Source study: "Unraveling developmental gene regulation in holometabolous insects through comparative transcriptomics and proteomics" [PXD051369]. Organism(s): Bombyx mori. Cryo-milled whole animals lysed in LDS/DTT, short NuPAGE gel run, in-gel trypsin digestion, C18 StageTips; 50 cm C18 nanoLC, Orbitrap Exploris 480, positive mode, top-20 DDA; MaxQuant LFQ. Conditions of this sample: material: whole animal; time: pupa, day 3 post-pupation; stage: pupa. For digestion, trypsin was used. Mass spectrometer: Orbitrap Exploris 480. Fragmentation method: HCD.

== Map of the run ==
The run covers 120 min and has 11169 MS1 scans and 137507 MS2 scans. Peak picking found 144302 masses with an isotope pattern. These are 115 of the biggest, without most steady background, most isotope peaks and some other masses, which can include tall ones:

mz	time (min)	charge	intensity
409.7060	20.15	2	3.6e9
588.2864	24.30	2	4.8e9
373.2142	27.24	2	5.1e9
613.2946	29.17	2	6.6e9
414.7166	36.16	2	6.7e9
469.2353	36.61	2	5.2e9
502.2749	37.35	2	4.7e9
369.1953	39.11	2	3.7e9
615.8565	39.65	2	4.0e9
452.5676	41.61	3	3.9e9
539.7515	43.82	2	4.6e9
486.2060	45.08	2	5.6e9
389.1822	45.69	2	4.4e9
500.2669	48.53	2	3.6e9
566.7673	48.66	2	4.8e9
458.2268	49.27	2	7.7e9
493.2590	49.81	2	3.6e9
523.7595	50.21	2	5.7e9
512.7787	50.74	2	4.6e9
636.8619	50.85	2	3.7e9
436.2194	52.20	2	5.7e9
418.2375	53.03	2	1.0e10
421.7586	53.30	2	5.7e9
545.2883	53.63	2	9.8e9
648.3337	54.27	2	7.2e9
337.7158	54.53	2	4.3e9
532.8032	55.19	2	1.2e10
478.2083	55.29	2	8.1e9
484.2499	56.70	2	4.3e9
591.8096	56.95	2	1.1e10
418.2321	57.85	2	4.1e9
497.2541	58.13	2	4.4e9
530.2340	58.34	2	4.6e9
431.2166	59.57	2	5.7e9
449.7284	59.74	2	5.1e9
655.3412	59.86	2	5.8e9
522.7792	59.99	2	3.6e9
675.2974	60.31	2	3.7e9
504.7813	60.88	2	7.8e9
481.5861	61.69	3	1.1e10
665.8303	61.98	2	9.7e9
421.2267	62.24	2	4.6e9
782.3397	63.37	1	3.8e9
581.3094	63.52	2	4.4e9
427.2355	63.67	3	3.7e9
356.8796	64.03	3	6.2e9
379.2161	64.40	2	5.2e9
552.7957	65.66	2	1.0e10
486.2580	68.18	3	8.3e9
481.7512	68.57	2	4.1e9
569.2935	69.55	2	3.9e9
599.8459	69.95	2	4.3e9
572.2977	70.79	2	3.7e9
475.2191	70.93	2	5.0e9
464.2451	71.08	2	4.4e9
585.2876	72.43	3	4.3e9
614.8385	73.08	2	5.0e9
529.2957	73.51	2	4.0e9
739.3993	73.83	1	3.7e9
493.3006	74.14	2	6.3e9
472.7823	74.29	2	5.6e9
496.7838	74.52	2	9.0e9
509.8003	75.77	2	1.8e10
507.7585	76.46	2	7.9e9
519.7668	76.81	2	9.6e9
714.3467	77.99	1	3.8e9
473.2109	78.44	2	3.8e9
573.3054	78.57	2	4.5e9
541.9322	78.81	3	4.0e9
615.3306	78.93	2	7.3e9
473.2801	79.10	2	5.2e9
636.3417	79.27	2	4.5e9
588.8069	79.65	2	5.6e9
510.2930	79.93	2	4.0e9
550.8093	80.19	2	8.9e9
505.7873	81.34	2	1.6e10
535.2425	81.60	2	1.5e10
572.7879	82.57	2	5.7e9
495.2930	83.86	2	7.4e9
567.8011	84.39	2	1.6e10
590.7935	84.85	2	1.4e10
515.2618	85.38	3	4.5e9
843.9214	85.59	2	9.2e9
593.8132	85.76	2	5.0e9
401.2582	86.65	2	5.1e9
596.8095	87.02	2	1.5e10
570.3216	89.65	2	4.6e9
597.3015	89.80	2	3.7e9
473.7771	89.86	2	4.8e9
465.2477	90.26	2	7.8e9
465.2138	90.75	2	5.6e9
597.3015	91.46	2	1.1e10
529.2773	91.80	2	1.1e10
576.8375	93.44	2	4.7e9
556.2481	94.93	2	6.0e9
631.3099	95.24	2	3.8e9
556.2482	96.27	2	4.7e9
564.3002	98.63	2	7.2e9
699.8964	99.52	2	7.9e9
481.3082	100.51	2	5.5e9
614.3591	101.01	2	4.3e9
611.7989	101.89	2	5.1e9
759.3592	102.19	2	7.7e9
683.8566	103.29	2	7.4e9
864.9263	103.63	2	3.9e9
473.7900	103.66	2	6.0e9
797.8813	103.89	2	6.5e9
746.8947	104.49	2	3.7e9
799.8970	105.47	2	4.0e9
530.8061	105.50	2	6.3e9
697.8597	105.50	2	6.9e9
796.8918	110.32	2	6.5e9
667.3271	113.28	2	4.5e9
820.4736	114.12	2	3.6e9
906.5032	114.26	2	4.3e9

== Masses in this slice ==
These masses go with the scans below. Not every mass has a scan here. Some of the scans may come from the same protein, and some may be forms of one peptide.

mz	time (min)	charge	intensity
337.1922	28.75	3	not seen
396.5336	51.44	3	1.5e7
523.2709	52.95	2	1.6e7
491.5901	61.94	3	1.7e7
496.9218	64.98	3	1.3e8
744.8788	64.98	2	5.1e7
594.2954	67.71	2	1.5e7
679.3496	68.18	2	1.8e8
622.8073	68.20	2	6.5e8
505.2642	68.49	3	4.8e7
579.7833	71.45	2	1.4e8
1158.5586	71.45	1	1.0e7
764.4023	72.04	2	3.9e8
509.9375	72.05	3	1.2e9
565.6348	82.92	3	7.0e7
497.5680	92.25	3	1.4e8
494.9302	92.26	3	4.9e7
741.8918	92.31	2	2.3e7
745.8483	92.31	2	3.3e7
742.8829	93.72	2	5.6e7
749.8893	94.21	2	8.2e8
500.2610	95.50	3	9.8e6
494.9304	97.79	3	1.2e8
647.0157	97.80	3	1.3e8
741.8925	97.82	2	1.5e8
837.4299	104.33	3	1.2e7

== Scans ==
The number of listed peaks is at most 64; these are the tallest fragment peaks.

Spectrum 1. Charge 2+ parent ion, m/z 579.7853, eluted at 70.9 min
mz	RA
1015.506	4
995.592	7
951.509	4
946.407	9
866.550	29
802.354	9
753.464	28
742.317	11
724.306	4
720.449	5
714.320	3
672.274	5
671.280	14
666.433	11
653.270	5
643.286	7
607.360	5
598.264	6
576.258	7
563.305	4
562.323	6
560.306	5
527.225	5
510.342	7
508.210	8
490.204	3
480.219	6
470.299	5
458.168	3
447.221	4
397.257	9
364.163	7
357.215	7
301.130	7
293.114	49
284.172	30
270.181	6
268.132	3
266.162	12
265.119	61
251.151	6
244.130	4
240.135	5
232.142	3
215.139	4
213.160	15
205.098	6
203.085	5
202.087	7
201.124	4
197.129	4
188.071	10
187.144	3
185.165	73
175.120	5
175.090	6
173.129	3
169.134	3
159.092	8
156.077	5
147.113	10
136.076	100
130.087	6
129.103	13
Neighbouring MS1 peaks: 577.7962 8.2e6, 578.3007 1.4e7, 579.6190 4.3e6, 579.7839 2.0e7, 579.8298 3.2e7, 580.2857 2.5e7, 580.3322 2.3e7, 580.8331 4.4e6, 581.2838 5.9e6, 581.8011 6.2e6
Labelled peaks: imm Y (136.076); a_2 (185.165); b_2 (213.160); y_8 (946.407); y_6 (802.354); imm W (159.092); internal PEH (364.163); b_4 (357.215); y_4 (576.258); internal PEHYA (598.264); y_1 (205.098); b_3 (270.181); internal PEHY (527.225)
Top candidate: VIGSPEHYAW [weak, 50%]

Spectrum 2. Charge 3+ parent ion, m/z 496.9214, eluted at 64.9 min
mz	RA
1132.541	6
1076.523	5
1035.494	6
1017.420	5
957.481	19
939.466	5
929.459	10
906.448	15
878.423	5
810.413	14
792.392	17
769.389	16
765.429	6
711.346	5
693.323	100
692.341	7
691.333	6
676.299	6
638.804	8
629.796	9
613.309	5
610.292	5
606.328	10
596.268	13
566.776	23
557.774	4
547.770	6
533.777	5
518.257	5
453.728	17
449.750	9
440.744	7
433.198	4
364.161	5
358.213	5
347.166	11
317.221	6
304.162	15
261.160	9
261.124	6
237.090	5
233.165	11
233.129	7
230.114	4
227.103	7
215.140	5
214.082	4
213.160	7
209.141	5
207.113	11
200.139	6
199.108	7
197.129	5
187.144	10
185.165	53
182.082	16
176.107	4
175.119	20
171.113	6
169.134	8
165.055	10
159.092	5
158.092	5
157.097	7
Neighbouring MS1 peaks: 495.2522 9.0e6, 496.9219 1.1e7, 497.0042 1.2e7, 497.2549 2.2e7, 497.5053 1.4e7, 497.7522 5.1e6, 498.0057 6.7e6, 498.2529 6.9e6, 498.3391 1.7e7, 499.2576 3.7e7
Labelled peaks: a_2 (185.165); y_9 2+ (566.776); y_7 2+ (453.728); y_6 (769.389); y_7 (906.448); y_5 (606.328); y_11-H2O 2+ (629.796); y_11 2+ (638.804); b_2 (213.160); y_9 (1132.541); y_8 (1035.494); y_3 (317.221); internal PEH (364.161); y_10 2+ (610.292); imm W (159.092); y_9-H2O 2+ (557.774)
Top candidate: VIGSPEHYAW[Dioxidation]GIK [strong, 85%]

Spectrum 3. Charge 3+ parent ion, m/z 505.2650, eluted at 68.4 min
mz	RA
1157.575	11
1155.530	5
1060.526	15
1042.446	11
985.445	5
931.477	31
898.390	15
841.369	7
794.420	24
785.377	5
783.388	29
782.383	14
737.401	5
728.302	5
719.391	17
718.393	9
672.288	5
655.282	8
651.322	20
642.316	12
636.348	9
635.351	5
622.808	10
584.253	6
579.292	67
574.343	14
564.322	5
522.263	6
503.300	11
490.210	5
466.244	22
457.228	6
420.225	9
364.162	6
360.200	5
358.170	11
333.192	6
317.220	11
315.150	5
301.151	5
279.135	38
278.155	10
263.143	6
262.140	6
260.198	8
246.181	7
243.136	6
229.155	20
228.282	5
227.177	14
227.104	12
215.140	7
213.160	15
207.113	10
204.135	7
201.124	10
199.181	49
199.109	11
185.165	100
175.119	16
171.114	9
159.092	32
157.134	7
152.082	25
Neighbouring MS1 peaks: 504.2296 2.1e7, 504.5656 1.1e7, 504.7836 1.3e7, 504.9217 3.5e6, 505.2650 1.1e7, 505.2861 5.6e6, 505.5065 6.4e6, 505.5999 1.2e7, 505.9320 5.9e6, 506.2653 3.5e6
Compared with scan 2, the neutral mass is about 25.03 Da heavier. Shared peaks include scan 2's b_2 and y_3. Shifted by that mass, divided by the ion's charge: that scan's y_7 to 931.477, y_7 2+ to 466.244, y_8 to 1060.526, y_9 to 1157.575, y_9 2+ to 579.292.
Labelled peaks: a_2 (185.165); y_9 2+ (579.292); imm W (159.092); y_7 (931.477); y_7 2+ (466.244); y_11 2+ (651.322); y_8 (1060.526); b_2 (213.160); internal PE (227.104); y_11-H2O 2+ (642.316); internal PE-CO (199.109); y_9 (1157.575); y_4 (503.300); y_3 (317.220); y_10 2+ (622.808); internal IG (171.114); y_2 (260.198); internal PEH[Carbamidomethyl]YA (655.282); internal PEH[Carbamidomethyl]YAW (841.369); y_6 (737.401)
Top candidate: VIGSPEH[Carbamidomethyl]YAWGIK [moderate, 75%]

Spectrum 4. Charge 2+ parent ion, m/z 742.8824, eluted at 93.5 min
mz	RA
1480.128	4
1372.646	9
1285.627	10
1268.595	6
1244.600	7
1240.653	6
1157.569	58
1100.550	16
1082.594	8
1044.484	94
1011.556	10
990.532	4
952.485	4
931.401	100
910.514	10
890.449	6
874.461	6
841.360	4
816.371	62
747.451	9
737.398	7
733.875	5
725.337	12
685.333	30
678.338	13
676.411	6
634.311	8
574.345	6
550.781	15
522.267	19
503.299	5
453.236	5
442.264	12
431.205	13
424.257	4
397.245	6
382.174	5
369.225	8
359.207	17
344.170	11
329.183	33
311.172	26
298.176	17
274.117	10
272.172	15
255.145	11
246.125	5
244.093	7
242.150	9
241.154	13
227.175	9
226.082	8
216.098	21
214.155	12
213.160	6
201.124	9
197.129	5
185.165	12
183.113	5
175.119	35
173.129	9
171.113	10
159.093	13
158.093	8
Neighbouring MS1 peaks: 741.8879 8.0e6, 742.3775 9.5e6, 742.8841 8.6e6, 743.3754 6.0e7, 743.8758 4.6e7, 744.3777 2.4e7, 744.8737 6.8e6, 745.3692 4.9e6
Labelled peaks: b_3 (298.176); y_9 (1100.550); y_9 2+ (550.781); b_2 (241.154); imm W (159.093); y_6 (737.398); y_11 (1244.600); a_2 (213.160); y_7 (874.461); y_5 (574.345); y_4 (503.299); parent-H2O 2+ (733.875)
Top candidate: [Formyl]-VIGSPEHYAWGIK [very weak, 35%]

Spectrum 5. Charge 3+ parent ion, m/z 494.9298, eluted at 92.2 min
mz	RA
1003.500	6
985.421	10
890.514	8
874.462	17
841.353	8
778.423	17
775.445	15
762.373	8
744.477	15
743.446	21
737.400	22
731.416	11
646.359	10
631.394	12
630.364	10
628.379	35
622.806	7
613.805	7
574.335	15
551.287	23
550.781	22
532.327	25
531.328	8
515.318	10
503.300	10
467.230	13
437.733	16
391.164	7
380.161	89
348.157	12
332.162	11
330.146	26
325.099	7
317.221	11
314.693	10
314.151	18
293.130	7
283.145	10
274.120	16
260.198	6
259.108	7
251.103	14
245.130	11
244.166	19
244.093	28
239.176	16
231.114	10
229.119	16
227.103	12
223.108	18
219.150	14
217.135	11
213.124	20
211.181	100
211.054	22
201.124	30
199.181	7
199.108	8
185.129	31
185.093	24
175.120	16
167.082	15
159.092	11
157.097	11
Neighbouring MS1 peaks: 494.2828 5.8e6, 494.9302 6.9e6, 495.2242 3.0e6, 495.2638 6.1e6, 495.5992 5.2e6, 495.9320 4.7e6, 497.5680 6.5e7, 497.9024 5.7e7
Labelled peaks: a_2 (211.181); y_9 2+ isotope (551.287); y_6 (737.400); y_9 2+ (550.781); y_7 (874.462); y_7 2+ (437.733); b_2 (239.176); y_5 (574.335); y_3 (317.221); imm W (159.092); y_4 (503.300); y_11 2+ (622.806); y_11-H2O 2+ (613.805); y_8 (1003.500); y_2 (260.198)
Top candidate: [Delta:H(2)C(2)]-VIGSPEHYAWGIK [moderate, 80%]

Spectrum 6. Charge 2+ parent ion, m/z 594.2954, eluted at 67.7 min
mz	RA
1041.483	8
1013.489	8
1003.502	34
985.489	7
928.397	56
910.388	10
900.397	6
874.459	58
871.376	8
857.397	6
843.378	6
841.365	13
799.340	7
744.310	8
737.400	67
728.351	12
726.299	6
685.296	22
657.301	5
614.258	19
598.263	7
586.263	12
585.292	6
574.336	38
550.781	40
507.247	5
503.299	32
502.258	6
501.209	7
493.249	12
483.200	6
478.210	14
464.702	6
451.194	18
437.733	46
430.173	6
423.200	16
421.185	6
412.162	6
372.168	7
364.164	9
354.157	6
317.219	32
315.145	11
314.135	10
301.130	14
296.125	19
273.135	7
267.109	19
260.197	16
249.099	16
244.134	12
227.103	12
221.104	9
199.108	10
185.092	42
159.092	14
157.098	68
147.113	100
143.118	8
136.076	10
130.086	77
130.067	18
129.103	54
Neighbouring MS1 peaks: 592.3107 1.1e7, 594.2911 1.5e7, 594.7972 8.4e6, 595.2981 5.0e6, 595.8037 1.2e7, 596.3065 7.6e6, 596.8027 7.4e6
Labelled peaks: y_1 (147.113); y_1-NH3 (130.086); a_2 (157.098); y_6 (737.400); y_7 (874.459); b_8 (928.397); y_1-H2O (129.103); y_7 2+ (437.733); b_2 (185.092); y_9 2+ (550.781); y_5 (574.336); y_8 (1003.502); y_4 (503.299); y_3 (317.219); b_6 (685.296); b_5 (614.258); b_3-H2O (296.125); internal EH (267.109); b_4 (451.194); y_2 (260.197); internal EH-H2O (249.099); a_4 (423.200); internal HY (301.130); imm W (159.092); internal YAWG (478.210); a_5 (586.263); y_8-H2O 2+ (493.249); internal PE (227.103); internal AWG (315.145); b_3 (314.135); imm Y (136.076); b_8-H2O (910.388); internal PE-CO (199.108); internal PEH (364.164); b_9 (1041.483); b_7 (871.376); a_9 (1013.489); internal PEHYA (598.263); internal HYA (372.168); y_8-H2O (985.489); internal EHYA (501.209); internal HY-CO (273.135); internal EHY (430.173); b_8 2+ (464.702); y_8 2+ (502.258); a_8 (900.397); a_7 (843.378); parent-H2O 2+ (585.292); internal EHY-H2O (412.162); internal YAW (421.185); a_6 (657.301)
Top candidate: SPEHYAWGIK [very strong, 99%]

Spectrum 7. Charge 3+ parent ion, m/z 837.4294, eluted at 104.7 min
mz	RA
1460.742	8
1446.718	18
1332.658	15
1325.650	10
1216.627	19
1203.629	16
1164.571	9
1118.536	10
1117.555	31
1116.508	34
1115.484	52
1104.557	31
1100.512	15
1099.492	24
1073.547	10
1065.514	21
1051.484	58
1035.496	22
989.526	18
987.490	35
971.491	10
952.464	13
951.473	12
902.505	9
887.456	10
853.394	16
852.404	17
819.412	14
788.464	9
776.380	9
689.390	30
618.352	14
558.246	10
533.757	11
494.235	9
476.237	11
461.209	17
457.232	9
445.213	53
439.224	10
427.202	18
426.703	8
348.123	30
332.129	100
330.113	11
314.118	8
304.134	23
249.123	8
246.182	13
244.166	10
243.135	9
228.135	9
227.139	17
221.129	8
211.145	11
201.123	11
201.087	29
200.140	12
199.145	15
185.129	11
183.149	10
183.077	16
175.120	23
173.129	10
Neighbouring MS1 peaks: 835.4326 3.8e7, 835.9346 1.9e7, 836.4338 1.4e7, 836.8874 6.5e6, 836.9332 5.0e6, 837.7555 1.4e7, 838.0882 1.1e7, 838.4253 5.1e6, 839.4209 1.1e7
Labelled peaks: no ion series assigned
Top candidate: no confident match

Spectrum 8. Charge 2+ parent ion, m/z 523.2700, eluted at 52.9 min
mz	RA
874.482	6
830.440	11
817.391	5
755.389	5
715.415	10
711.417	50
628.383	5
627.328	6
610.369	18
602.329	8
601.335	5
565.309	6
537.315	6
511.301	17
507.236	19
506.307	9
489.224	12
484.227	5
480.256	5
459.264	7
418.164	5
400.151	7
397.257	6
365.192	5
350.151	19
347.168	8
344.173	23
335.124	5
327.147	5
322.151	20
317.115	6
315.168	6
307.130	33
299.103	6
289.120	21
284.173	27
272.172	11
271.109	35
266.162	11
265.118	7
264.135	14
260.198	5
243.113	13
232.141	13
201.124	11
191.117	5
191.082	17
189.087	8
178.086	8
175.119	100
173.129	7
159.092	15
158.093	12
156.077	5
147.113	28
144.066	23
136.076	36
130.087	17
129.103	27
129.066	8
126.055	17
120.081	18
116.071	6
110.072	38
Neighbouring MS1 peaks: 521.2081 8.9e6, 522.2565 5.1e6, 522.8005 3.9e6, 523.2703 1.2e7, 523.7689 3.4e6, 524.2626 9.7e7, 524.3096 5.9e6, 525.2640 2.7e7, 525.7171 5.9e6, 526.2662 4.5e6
Labelled peaks: no ion series assigned
Top candidate: none found

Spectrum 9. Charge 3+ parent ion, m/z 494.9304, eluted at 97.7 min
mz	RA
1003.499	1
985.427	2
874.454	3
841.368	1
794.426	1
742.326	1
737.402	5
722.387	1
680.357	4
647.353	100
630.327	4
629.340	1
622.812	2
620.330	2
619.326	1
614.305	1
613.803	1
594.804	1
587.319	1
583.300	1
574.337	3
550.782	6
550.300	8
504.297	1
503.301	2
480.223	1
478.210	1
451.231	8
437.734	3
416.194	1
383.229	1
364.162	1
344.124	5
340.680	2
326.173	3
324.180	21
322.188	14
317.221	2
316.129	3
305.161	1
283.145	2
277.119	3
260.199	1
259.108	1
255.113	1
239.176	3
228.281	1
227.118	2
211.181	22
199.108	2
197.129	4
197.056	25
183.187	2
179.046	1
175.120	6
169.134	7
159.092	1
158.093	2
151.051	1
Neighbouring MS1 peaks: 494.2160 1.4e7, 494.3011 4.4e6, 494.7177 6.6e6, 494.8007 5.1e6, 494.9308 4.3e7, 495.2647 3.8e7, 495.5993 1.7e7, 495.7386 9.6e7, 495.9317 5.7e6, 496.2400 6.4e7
Relative to scan 6, this peptide measures about 295.19 Da heavier. Recurring here: that scan's y_3, y_4, y_5, y_6, y_7, y_7 2+, y_8 and y_9 2+.
Labelled peaks: a_2 (211.181); y_9 2+ (550.782); y_6 (737.402); y_5 (574.337); y_7 2+ (437.734); y_7 (874.454); b_2 (239.176); y_3 (317.221); y_11 2+ (622.812); y_4 (503.301); y_11-H2O 2+ isotope (614.305); y_11-H2O 2+ (613.803); imm W (159.092); y_2 (260.199); b_4 (383.229); y_8 (1003.499)
Top candidate: [Delta:H(2)C(2)]-VIGSPEHYAWGIK [moderate, 70%]

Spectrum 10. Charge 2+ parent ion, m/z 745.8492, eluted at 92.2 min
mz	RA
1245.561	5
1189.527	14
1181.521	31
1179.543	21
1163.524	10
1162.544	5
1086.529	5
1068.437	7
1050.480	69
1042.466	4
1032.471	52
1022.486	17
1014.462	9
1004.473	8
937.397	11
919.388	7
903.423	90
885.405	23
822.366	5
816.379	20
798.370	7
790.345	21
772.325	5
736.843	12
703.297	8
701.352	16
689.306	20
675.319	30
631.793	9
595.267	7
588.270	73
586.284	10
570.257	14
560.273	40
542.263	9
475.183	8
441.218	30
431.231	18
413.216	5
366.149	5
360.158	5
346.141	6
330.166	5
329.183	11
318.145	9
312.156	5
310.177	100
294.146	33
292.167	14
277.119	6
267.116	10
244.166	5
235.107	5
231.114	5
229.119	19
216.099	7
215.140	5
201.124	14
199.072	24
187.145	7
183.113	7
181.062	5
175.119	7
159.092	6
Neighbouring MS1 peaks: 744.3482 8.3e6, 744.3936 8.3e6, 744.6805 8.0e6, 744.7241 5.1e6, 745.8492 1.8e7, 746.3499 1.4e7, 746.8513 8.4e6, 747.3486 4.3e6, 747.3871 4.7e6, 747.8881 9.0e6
Labelled peaks: y_2 (310.177); b_8 (903.423); b_5 (588.270); b_9 (1050.480); y_8 (1032.471); a_5 (560.273); b_10 (1181.521); y_3 (441.218); y_5 (675.319); b_8-H2O (885.405); y_6 (790.345); y_11 2+ (689.306); b_7 (816.379); b_2 (229.119); a_9 (1022.486); b_6 (701.352); y_2-H2O (292.167); b_5-H2O (570.257); a_2 (201.124); parent-H2O 2+ (736.843); b_10-H2O (1163.524); y_8-H2O (1014.462); y_10 2+ (631.793); internal DMVE (475.183); b_7-H2O (798.370); internal DMV (346.141); internal SFM (366.149); y_6-H2O (772.325); y_10-NH3 (1245.561); internal SF (235.107); b_3 (360.158); internal MV (231.114)
Top candidate: LDMVELDSFMYK [moderate, 75%]

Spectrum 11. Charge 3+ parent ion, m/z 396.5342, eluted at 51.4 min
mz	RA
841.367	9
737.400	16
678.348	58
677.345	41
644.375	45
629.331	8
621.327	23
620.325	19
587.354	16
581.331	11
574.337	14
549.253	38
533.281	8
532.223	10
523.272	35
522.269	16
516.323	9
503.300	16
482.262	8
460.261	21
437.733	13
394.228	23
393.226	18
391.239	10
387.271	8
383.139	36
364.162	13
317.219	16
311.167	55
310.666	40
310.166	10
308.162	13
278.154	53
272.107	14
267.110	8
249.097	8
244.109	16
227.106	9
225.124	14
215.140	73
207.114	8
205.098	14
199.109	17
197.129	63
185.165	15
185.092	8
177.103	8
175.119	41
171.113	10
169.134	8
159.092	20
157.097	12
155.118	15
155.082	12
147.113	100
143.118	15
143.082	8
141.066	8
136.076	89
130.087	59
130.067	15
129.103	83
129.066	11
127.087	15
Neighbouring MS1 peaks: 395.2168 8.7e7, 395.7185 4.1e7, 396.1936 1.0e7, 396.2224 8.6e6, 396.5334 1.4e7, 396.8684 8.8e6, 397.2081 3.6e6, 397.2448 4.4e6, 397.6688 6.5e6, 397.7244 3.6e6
Same neutral mass as scan 6, at another charge, but 16 min earlier. Shared peaks include that scan's b_2, y_1, y_3, y_4, y_5, y_6 and y_7 2+.
Labelled peaks: y_1 (147.113); imm Y (136.076); y_1-H2O (129.103); y_1-NH3 (130.087); imm W (159.092); y_4 (503.300); y_3 (317.219); y_6 (737.400); y_5 (574.337); y_7 2+ (437.733); internal PEH (364.162); a_2 (157.097); b_2 (185.092)
Top candidate: SPEHYAWGIK [very strong, 99%]

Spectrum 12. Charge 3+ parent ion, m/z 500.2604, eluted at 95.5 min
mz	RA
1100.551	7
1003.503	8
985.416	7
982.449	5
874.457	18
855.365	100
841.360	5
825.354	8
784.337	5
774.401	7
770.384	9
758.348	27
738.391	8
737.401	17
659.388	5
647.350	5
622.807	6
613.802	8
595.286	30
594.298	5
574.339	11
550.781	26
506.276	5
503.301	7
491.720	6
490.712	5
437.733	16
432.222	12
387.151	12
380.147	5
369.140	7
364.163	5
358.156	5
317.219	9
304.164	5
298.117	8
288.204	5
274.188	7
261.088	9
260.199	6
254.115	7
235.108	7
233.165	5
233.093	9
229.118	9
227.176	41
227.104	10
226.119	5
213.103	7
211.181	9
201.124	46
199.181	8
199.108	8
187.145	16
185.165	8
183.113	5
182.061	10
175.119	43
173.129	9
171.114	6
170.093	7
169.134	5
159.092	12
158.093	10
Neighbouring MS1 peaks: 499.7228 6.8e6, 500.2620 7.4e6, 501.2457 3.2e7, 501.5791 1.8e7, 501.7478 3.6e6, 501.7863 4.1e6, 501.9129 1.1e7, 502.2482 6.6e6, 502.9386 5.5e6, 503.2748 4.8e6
Compared with scan 11, the neutral mass is about 311.18 Da heavier. Recurring here: scan 11's y_3, y_4, y_5, y_6 and y_7 2+.
Labelled peaks: a_2 (227.176); y_9 2+ (550.781); y_7 (874.457); y_6 (737.401); y_7 2+ (437.733); imm W (159.092); y_5 (574.339); y_3 (317.219); y_11-H2O 2+ (613.802); y_8 (1003.503); y_4 (503.301); y_9 (1100.551); y_11 2+ (622.807); y_2 (260.199); y_10 2+ (594.298); internal PEH (364.163)
Top candidate: [Acetyl]-VIGSPEHYAWGIK [strong, 85%]

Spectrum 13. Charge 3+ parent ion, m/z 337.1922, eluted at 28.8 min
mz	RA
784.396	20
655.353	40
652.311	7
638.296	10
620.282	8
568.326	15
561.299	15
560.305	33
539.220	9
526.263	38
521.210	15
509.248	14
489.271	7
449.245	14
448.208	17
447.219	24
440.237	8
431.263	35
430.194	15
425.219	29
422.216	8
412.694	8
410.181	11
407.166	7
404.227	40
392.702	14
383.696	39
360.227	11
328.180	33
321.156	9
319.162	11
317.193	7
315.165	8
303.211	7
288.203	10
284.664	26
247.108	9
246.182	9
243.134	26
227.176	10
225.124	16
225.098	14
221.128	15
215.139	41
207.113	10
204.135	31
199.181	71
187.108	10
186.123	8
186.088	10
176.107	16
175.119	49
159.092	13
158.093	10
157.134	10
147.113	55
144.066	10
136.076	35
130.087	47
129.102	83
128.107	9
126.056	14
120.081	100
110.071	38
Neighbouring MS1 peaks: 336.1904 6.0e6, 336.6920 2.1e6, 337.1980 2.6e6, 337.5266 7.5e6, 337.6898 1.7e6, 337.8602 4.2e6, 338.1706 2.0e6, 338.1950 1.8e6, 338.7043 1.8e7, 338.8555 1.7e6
Labelled peaks: no ion series assigned
Top candidate: no confident match

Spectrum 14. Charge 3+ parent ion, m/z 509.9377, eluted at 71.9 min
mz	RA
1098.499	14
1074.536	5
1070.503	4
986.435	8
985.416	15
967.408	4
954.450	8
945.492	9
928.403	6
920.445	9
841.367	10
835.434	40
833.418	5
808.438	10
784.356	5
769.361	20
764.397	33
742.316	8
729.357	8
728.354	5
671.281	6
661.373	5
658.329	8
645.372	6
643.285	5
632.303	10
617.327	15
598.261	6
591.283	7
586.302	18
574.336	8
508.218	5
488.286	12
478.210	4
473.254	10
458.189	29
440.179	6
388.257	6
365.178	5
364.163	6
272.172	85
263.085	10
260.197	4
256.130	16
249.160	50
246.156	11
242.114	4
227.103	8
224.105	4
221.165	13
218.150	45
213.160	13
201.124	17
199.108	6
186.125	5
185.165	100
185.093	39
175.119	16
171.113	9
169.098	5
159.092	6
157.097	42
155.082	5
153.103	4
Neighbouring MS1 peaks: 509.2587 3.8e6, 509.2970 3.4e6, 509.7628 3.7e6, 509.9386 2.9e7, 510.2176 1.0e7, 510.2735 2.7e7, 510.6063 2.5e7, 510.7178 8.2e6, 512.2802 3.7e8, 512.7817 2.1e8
Compared with scan 2, this peptide measures about 39.05 Da heavier. Recurring here: scan 2's b_2. Shifted by that mass, divided by the ion's charge: scan 2's y_5 to 645.372 (y_6 here), y_6 to 808.438 (y_7 here), y_7 to 945.492 (y_8 here), y_7 2+ to 473.254 (y_8 2+ here), y_8 to 1074.536 (y_9 here).
Labelled peaks: a_2 (185.165); y_2 (218.150); y_10 2+ (586.302); y_2-NH3 (201.124); b_2 (213.160); y_7 (808.438); y_8 2+ (473.254); y_8 (945.492); y_5 (574.336); y_12 2+ (658.329); y_6 (645.372); internal PEH (364.163); imm W (159.092); y_4 (388.257); internal PEHYA (598.261); y_9 (1074.536); internal YAWG (478.210); internal GSP-H2O (224.105); internal GSP (242.114)
Top candidate: VIGSPEHYAWGIKA [very strong, 99%]

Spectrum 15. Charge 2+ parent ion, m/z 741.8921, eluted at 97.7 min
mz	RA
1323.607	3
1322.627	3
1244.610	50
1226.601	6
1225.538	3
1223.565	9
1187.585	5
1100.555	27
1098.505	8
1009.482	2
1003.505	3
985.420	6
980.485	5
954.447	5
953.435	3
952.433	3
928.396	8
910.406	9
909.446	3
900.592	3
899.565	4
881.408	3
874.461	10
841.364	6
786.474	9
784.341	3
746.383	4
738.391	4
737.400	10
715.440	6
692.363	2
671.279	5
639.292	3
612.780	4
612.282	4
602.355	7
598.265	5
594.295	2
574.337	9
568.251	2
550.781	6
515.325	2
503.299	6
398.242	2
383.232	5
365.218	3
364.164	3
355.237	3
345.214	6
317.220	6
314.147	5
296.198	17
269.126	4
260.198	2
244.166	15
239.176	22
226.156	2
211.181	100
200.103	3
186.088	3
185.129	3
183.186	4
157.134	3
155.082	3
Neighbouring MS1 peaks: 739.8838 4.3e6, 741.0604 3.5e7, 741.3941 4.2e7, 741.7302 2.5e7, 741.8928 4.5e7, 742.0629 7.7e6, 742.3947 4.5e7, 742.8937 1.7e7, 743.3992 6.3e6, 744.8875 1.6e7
Labelled peaks: a_2 (211.181); y_11 (1244.610); y_9 (1100.555); b_2 (239.176); b_3 (296.198); y_7 (874.461); y_6 (737.400); y_5 (574.337); y_9 2+ (550.781); y_11-H2O (1226.601); y_4 (503.299); y_3 (317.220); b_4 (383.232); y_10 (1187.585); internal PEHYA (598.265); b_9 (980.485); b_7 (746.383); a_4 (355.237); internal PEHYAW (784.341); b_8 (909.446); y_8 (1003.505); internal PEH (364.164); b_4-H2O (365.218); y_2 (260.198); y_10 2+ (594.295)
Top candidate: [Delta:H(2)C(2)]-VIGSPEHYAWGIK [weak, 45%]

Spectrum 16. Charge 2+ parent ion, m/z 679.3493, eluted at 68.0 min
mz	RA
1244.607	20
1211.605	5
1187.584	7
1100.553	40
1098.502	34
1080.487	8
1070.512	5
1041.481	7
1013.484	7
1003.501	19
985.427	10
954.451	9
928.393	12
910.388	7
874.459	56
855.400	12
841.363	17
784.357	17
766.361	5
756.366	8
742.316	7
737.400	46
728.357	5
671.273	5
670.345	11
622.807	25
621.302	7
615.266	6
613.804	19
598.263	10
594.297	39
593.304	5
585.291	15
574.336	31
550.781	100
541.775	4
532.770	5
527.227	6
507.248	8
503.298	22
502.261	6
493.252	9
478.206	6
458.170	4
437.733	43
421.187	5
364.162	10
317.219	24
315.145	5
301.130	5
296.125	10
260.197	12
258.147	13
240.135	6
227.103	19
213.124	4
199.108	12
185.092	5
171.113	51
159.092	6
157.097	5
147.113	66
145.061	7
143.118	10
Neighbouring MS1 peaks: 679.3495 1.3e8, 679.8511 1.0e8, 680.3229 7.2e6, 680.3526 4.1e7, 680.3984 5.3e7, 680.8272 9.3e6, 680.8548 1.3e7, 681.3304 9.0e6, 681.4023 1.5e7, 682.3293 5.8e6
Against scan 11, the neutral mass is about 170.10 Da heavier. The peaks in common include that scan's y_1, y_3, y_4, y_5, y_6 and y_7 2+.
Labelled peaks: y_9 2+ (550.781); y_1 (147.113); y_7 (874.459); b_2 (171.113); y_6 (737.400); y_7 2+ (437.733); y_9 (1100.553); y_10 2+ (594.297); b_10 (1098.502); y_5 (574.336); y_11 2+ (622.807); y_3 (317.219); y_4 (503.298); y_11 (1244.607); y_11-H2O 2+ (613.804); internal PE (227.103); y_8 (1003.501); b_7 (784.357); y_10-H2O 2+ (585.291); b_3 (258.147); internal PE-CO (199.108); y_2 (260.197); b_8 (855.400); parent-H2O 2+ (670.345); internal PEH (364.162); internal PEHYA (598.263); a_2 (143.118); y_8-H2O 2+ (493.252); a_7 (756.366); b_10-H2O (1080.487); b_9 (1041.481); y_10 (1187.584); b_6 (621.302); a_9 (1013.484); internal GS (145.061); b_3-H2O (240.135); internal PEHY (527.227); imm W (159.092); internal YAWG (478.206); internal SP-CO (157.097); internal SP (185.092); internal HY (301.130); a_6 (593.304); internal AWG (315.145); a_10 (1070.512); internal YAW (421.187); y_9-H2O 2+ (541.775)
Top candidate: IGSPEHYAWGIK [very strong, 99%]

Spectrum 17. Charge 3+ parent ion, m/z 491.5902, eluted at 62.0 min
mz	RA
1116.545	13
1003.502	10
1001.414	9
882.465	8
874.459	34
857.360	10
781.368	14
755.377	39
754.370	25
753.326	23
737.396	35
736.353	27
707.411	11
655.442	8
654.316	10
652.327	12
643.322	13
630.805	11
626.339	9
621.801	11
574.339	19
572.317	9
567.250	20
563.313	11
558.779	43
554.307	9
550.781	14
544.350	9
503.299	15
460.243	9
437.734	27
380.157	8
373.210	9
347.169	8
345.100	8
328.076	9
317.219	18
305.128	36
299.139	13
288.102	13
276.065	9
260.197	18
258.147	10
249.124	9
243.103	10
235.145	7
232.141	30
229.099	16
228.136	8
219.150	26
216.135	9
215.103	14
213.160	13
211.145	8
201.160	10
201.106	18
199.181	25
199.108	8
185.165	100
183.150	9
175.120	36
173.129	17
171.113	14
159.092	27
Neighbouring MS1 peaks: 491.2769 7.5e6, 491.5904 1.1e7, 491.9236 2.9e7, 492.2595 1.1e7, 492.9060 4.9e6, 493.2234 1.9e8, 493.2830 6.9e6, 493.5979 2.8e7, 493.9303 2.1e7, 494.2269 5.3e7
Relative to scan 2, this peptide measures about 15.99 Da lighter. Shared peaks include that scan's b_2 and y_3. Shifted by that mass, divided by the ion's charge: scan 2's y_9 to 1116.545, y_9 2+ to 558.779, y_11 2+ to 630.805.
Labelled peaks: a_2 (185.165); y_9 2+ (558.779); y_6 (737.396); y_7 (874.459); y_7 2+ (437.734); imm W (159.092); y_5 (574.339); y_3 (317.219); y_2 (260.197); y_4 (503.299); y_9 (1116.545); b_2 (213.160); y_11-H2O 2+ (621.801); y_11 2+ (630.805); internal IGS (258.147); y_8 (1003.502); internal P[Oxidation]EH (380.157)
Top candidate: VIGSP[Oxidation]EHYAWGIK [moderate, 75%]

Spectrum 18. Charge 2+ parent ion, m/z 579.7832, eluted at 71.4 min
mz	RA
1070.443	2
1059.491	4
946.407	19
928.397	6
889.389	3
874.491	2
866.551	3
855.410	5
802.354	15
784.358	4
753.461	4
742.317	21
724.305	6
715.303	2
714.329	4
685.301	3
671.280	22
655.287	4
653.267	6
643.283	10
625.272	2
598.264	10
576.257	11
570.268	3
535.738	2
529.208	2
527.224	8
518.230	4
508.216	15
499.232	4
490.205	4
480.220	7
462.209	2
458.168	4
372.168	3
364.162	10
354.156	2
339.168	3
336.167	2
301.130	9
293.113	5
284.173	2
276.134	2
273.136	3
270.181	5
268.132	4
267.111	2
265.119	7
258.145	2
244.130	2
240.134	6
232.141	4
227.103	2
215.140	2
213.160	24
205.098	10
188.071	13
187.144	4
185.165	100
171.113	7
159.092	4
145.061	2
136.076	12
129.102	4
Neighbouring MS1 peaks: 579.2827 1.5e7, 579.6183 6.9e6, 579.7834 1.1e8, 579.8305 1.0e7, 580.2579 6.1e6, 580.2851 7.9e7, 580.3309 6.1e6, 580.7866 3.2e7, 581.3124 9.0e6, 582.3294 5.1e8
Relative to scan 14, this peptide measures about 369.24 Da lighter. The peaks in common include scan 14's b_2. Moved by the same mass: that scan's y_5 to 205.098 (y_1 here), y_6 to 276.134 (y_2 here), y_8 to 576.257 (y_4 here).
Labelled peaks: a_2 (185.165); b_2 (213.160); y_8 (946.407); y_6 (802.354); imm Y (136.076); y_4 (576.257); internal PEH (364.162); internal PEHYA (598.264); y_1 (205.098); internal HY (301.130); internal PEHY (527.224); internal IG (171.113); internal IGS-H2O (240.134); y_8-H2O (928.397); b_3 (270.181); imm W (159.092); y_9 (1059.491); internal HYA (372.168); y_7 (889.389); internal HY-CO (273.136); internal EH (267.111); internal IGS (258.145); y_2 (276.134); internal PE (227.103); internal GS (145.061)
Top candidate: VIGSPEHYAW [very strong, 99%]

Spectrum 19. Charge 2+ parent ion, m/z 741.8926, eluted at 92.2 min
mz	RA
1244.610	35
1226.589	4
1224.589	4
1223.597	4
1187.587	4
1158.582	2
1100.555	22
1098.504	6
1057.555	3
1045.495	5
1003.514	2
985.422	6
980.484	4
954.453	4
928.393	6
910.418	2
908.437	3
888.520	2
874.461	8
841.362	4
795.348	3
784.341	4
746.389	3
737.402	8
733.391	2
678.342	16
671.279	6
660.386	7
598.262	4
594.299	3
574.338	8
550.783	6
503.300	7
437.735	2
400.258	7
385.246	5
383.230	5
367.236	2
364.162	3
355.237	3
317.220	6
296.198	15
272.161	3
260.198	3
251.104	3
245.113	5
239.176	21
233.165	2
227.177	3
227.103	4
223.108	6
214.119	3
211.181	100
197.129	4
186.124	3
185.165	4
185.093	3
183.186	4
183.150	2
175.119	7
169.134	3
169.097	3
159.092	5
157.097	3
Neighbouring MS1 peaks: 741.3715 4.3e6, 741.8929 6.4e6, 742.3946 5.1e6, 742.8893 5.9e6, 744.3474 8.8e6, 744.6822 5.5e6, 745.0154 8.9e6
Compared with scan 12, this peptide measures about 15.99 Da lighter. Shared peaks include that scan's y_5, y_6, y_7, y_7 2+, y_8, y_9, y_9 2+ and y_10 2+.
Labelled peaks: a_2 (211.181); y_11 (1244.610); y_9 (1100.555); b_2 (239.176); b_3 (296.198); y_7 (874.461); y_6 (737.402); y_5 (574.338); y_4 (503.300); y_3 (317.220); y_9 2+ (550.783); imm W (159.092); b_4 (383.230); internal PEHYA (598.262); internal PE (227.103); y_11-H2O (1226.589); b_9 (980.484); internal PEHYAW (784.341); y_10 (1187.587); b_11 (1223.597); a_4 (355.237); y_10 2+ (594.299); internal SP-CO (157.097); b_7 (746.389); internal PEH (364.162); y_2 (260.198); internal SP (185.093); y_7 2+ (437.735); y_8 (1003.514)
Top candidate: [Delta:H(2)C(2)]-VIGSPEHYAWGIK [moderate, 75%]

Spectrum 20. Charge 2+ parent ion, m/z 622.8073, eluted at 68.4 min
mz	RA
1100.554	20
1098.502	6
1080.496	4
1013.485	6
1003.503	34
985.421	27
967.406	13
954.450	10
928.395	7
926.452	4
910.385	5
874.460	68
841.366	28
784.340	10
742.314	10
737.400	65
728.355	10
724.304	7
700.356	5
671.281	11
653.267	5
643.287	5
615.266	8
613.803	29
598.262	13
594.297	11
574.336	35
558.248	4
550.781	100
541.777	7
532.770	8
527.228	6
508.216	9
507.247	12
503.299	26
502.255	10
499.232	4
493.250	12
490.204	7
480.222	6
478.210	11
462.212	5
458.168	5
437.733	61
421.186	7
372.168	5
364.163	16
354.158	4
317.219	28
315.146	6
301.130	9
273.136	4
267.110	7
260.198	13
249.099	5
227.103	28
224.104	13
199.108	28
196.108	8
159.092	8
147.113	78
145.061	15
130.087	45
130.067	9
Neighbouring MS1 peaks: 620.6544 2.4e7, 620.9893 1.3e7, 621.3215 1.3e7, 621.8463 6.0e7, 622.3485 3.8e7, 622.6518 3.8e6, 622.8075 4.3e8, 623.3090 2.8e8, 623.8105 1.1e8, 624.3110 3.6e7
Against scan 11, the neutral mass is about 57.02 Da heavier. Recurring here: that scan's y_1, y_3, y_4, y_5, y_6 and y_7 2+.
Labelled peaks: y_9 2+ (550.781); y_1 (147.113); y_7 (874.460); y_6 (737.400); y_7 2+ (437.733); y_1-NH3 (130.087); y_5 (574.336); y_8 (1003.503); parent-H2O 2+ (613.803); internal PE (227.103); y_3 (317.219); internal PE-CO (199.108); b_9 (985.421); y_4 (503.299); y_9 (1100.554); internal PEH (364.163); b_2 (145.061); b_9-H2O (967.406); internal PEHYA (598.262); y_2 (260.198); b_3-H2O (224.104); y_8-H2O 2+ (493.250); y_10 2+ (594.297); b_6 (671.281); internal YAWG (478.210); b_7 (742.314); y_8 2+ (502.255); internal PEHYAW (784.340); internal HY (301.130); b_5 (508.216); imm W (159.092); y_9-H2O 2+ (541.777); b_7-H2O (724.304); b_5-H2O (490.204); b_8 (928.395); internal EH (267.110); internal YAW (421.186); internal AWG (315.146); a_5 (480.222); b_10 (1098.502); internal PEHY (527.228); internal HYA (372.168); a_6 (643.287); b_8-H2O (910.385); internal EH-H2O (249.099); b_6-H2O (653.267); internal HYAW (558.248); b_10-H2O (1080.496); internal HY-CO (273.136)
Top candidate: GSPEHYAWGIK [very strong, 99%]

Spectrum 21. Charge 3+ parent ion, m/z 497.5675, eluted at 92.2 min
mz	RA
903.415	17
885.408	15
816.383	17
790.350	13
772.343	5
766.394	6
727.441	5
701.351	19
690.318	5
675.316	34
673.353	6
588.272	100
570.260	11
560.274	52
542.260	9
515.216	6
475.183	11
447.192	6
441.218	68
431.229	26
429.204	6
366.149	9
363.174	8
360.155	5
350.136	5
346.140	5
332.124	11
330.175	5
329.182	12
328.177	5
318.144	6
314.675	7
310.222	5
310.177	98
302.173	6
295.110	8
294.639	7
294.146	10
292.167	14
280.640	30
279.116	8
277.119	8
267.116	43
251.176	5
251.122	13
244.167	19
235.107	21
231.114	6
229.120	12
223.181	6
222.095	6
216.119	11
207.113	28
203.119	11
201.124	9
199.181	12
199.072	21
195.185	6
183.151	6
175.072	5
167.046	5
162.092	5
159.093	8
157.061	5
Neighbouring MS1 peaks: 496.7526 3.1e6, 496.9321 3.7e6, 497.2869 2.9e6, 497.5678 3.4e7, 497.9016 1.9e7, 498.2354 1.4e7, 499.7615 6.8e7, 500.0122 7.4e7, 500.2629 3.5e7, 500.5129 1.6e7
Labelled peaks: b_5 (588.272); y_2 (310.177); y_3 (441.218); a_5 (560.274); internal MY-CO (267.116); y_5 (675.316); internal SF-CO (207.113); internal SF (235.107); b_6 (701.351); b_8 (903.415); b_7 (816.383); b_8-H2O (885.408); y_2-H2O (292.167); y_6 (790.350); internal FM-CO (251.122); b_2 (229.120); b_5-H2O (570.260); internal DSF-H2O (332.124); internal SFM (366.149); a_2 (201.124); internal FM (279.116); internal MY (295.110); y_6-H2O (772.343); b_3 (360.155); internal DSF (350.136)
Top candidate: LDMVELDSFMYK [moderate, 75%]

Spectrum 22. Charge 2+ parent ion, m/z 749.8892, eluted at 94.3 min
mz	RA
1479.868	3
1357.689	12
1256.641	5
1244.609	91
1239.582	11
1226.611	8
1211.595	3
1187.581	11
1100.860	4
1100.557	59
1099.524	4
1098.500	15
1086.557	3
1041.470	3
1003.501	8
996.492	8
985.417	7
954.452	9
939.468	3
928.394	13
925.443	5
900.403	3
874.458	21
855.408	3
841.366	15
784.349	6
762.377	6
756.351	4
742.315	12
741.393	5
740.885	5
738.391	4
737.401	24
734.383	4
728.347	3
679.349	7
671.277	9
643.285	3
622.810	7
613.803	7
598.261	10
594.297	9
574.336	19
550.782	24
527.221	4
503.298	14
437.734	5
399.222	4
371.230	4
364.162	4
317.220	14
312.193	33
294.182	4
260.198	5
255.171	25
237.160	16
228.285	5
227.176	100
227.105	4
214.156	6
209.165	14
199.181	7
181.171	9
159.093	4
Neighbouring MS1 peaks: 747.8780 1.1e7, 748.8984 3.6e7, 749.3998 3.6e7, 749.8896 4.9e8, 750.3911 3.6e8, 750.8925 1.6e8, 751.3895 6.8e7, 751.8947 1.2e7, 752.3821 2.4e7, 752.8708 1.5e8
Same neutral mass as scan 12, in a different charge state. Shared peaks include that scan's y_6, y_7, y_7 2+, y_8, y_9, y_9 2+, y_10 2+ and y_11 2+.
Labelled peaks: a_2 (227.176); y_11 (1244.609); y_9 (1100.557); b_3 (312.193); b_2 (255.171); y_6 (737.401); y_9 2+ (550.782); y_7 (874.458); y_5 (574.336); b_2-H2O (237.160); y_4 (503.298); y_3 (317.220); y_12 (1357.689); y_10 (1187.581); b_11 (1239.582); internal PEHYA (598.261); y_10 2+ (594.297); y_8 (1003.501); y_12 2+ (679.349); y_11 2+ (622.810); y_11-H2O 2+ (613.803); b_7 (762.377); y_2 (260.198); parent-H2O 2+ isotope (741.393); y_7 2+ (437.734); parent-H2O 2+ (740.885); b_8 (925.443); b_4 (399.222); b_3-H2O (294.182); a_4 (371.230); a_7 (734.383); internal PEH (364.162); imm W (159.093); internal PE (227.105); a_11 (1211.595)
Top candidate: [Acetyl]-VIGSPEHYAWGIK [moderate, 75%]

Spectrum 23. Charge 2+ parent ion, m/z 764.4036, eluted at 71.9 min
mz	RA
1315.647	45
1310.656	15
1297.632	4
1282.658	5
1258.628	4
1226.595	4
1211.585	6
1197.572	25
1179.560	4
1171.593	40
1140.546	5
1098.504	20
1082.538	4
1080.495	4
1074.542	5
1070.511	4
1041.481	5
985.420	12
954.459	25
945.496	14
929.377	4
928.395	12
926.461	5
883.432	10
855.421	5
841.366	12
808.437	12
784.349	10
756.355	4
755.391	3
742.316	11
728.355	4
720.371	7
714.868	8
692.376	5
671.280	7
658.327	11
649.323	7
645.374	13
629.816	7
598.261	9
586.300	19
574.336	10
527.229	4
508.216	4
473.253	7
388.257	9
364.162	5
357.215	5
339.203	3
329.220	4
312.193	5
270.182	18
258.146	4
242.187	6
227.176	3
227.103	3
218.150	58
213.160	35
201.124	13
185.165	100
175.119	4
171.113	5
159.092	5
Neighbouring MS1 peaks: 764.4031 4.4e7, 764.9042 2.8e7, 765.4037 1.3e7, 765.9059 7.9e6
Same neutral mass as scan 14, at another charge and at about the same time. Shared peaks include scan 14's y_5, y_6, y_7, y_8, y_8 2+, y_9, y_10 2+ and y_12 2+.
Labelled peaks: a_2 (185.165); y_2 (218.150); y_12 (1315.647); y_10 (1171.593); b_2 (213.160); b_11 (1197.572); y_10 2+ (586.300); b_3 (270.182); b_12 (1310.656); y_8 (945.496); y_2-NH3 (201.124); y_6 (645.374); y_7 (808.437); y_12 2+ (658.327); y_5 (574.336); internal PEHYAW (784.349); b_8 (883.432); y_4 (388.257); internal PEHYA (598.261); y_13 2+ (714.868); b_7 (720.371); y_8 2+ (473.253); y_11 2+ (629.816); y_12-H2O 2+ (649.323); a_3 (242.187); b_10 (1140.546); internal PEH (364.162); y_9 (1074.542); b_4 (357.215); internal IG (171.113); a_12 (1282.658); a_7 (692.376); imm W (159.092); y_12-H2O (1297.632); internal PEHY (527.229); internal IGS (258.146); y_11 (1258.628); b_11-H2O (1179.560); a_4 (329.220); internal PE (227.103); b_4-H2O (339.203); parent-H2O 2+ (755.391)
Top candidate: VIGSPEHYAWGIKA [very strong, 99%]

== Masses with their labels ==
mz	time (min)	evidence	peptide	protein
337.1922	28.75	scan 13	unknown	-
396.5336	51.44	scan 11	SPEHYAWGIK	LP3 (or a close relative)
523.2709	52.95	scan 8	unknown	-
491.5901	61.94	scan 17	VIGSP[Oxidation]EHYAWGIK (uncertain)	LP3 (or a close relative), if the peptide is right
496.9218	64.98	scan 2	VIGSPEHYAW[Dioxidation]GIK	LP3 (or a close relative)
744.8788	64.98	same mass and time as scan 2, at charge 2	VIGSPEHYAW[Dioxidation]GIK	LP3 (or a close relative)
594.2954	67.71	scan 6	SPEHYAWGIK	LP3 (or a close relative)
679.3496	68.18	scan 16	IGSPEHYAWGIK	LP3 (or a close relative)
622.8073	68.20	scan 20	GSPEHYAWGIK	LP3 (or a close relative)
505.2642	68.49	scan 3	VIGSPEH[Carbamidomethyl]YAWGIK (uncertain)	LP3 (or a close relative), if the peptide is right
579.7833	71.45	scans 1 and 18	VIGSPEHYAW	LP3 (or a close relative)
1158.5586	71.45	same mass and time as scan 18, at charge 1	VIGSPEHYAW	LP3 (or a close relative)
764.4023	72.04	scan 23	VIGSPEHYAWGIKA	LP3 (or a close relative)
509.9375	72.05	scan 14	VIGSPEHYAWGIKA	LP3 (or a close relative)
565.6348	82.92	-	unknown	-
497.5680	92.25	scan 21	LDMVELDSFMYK (uncertain)	-
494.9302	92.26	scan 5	[Delta:H(2)C(2)]-VIGSPEHYAWGIK (uncertain)	LP3 (or a close relative), if the peptide is right
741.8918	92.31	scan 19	[Delta:H(2)C(2)]-VIGSPEHYAWGIK (uncertain)	LP3 (or a close relative), if the peptide is right
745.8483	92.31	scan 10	LDMVELDSFMYK (uncertain)	-
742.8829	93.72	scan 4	[Formyl]-VIGSPEHYAWGIK (only a guess)	LP3 (or a close relative), if the peptide is right
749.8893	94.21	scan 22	[Acetyl]-VIGSPEHYAWGIK (uncertain)	LP3 (or a close relative), if the peptide is right
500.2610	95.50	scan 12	[Acetyl]-VIGSPEHYAWGIK	LP3 (or a close relative)
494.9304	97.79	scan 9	[Delta:H(2)C(2)]-VIGSPEHYAWGIK (uncertain)	LP3 (or a close relative), if the peptide is right
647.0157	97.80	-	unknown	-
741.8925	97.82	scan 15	[Delta:H(2)C(2)]-VIGSPEHYAWGIK (only a guess)	LP3 (or a close relative), if the peptide is right
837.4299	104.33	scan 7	unknown	-

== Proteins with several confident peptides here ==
- Scans 2, 6, 11, 12, 14, 16, 18, 20 and 23: 6 peptides of Low molecular mass lipoprotein 3 (LP3, Q00802). These scans cover residues 242-255 of its 256 residues. Each could also come from a close relative. Scans 1, 3, 4, 5, 9, 15, 17, 19 and 22 may belong here too.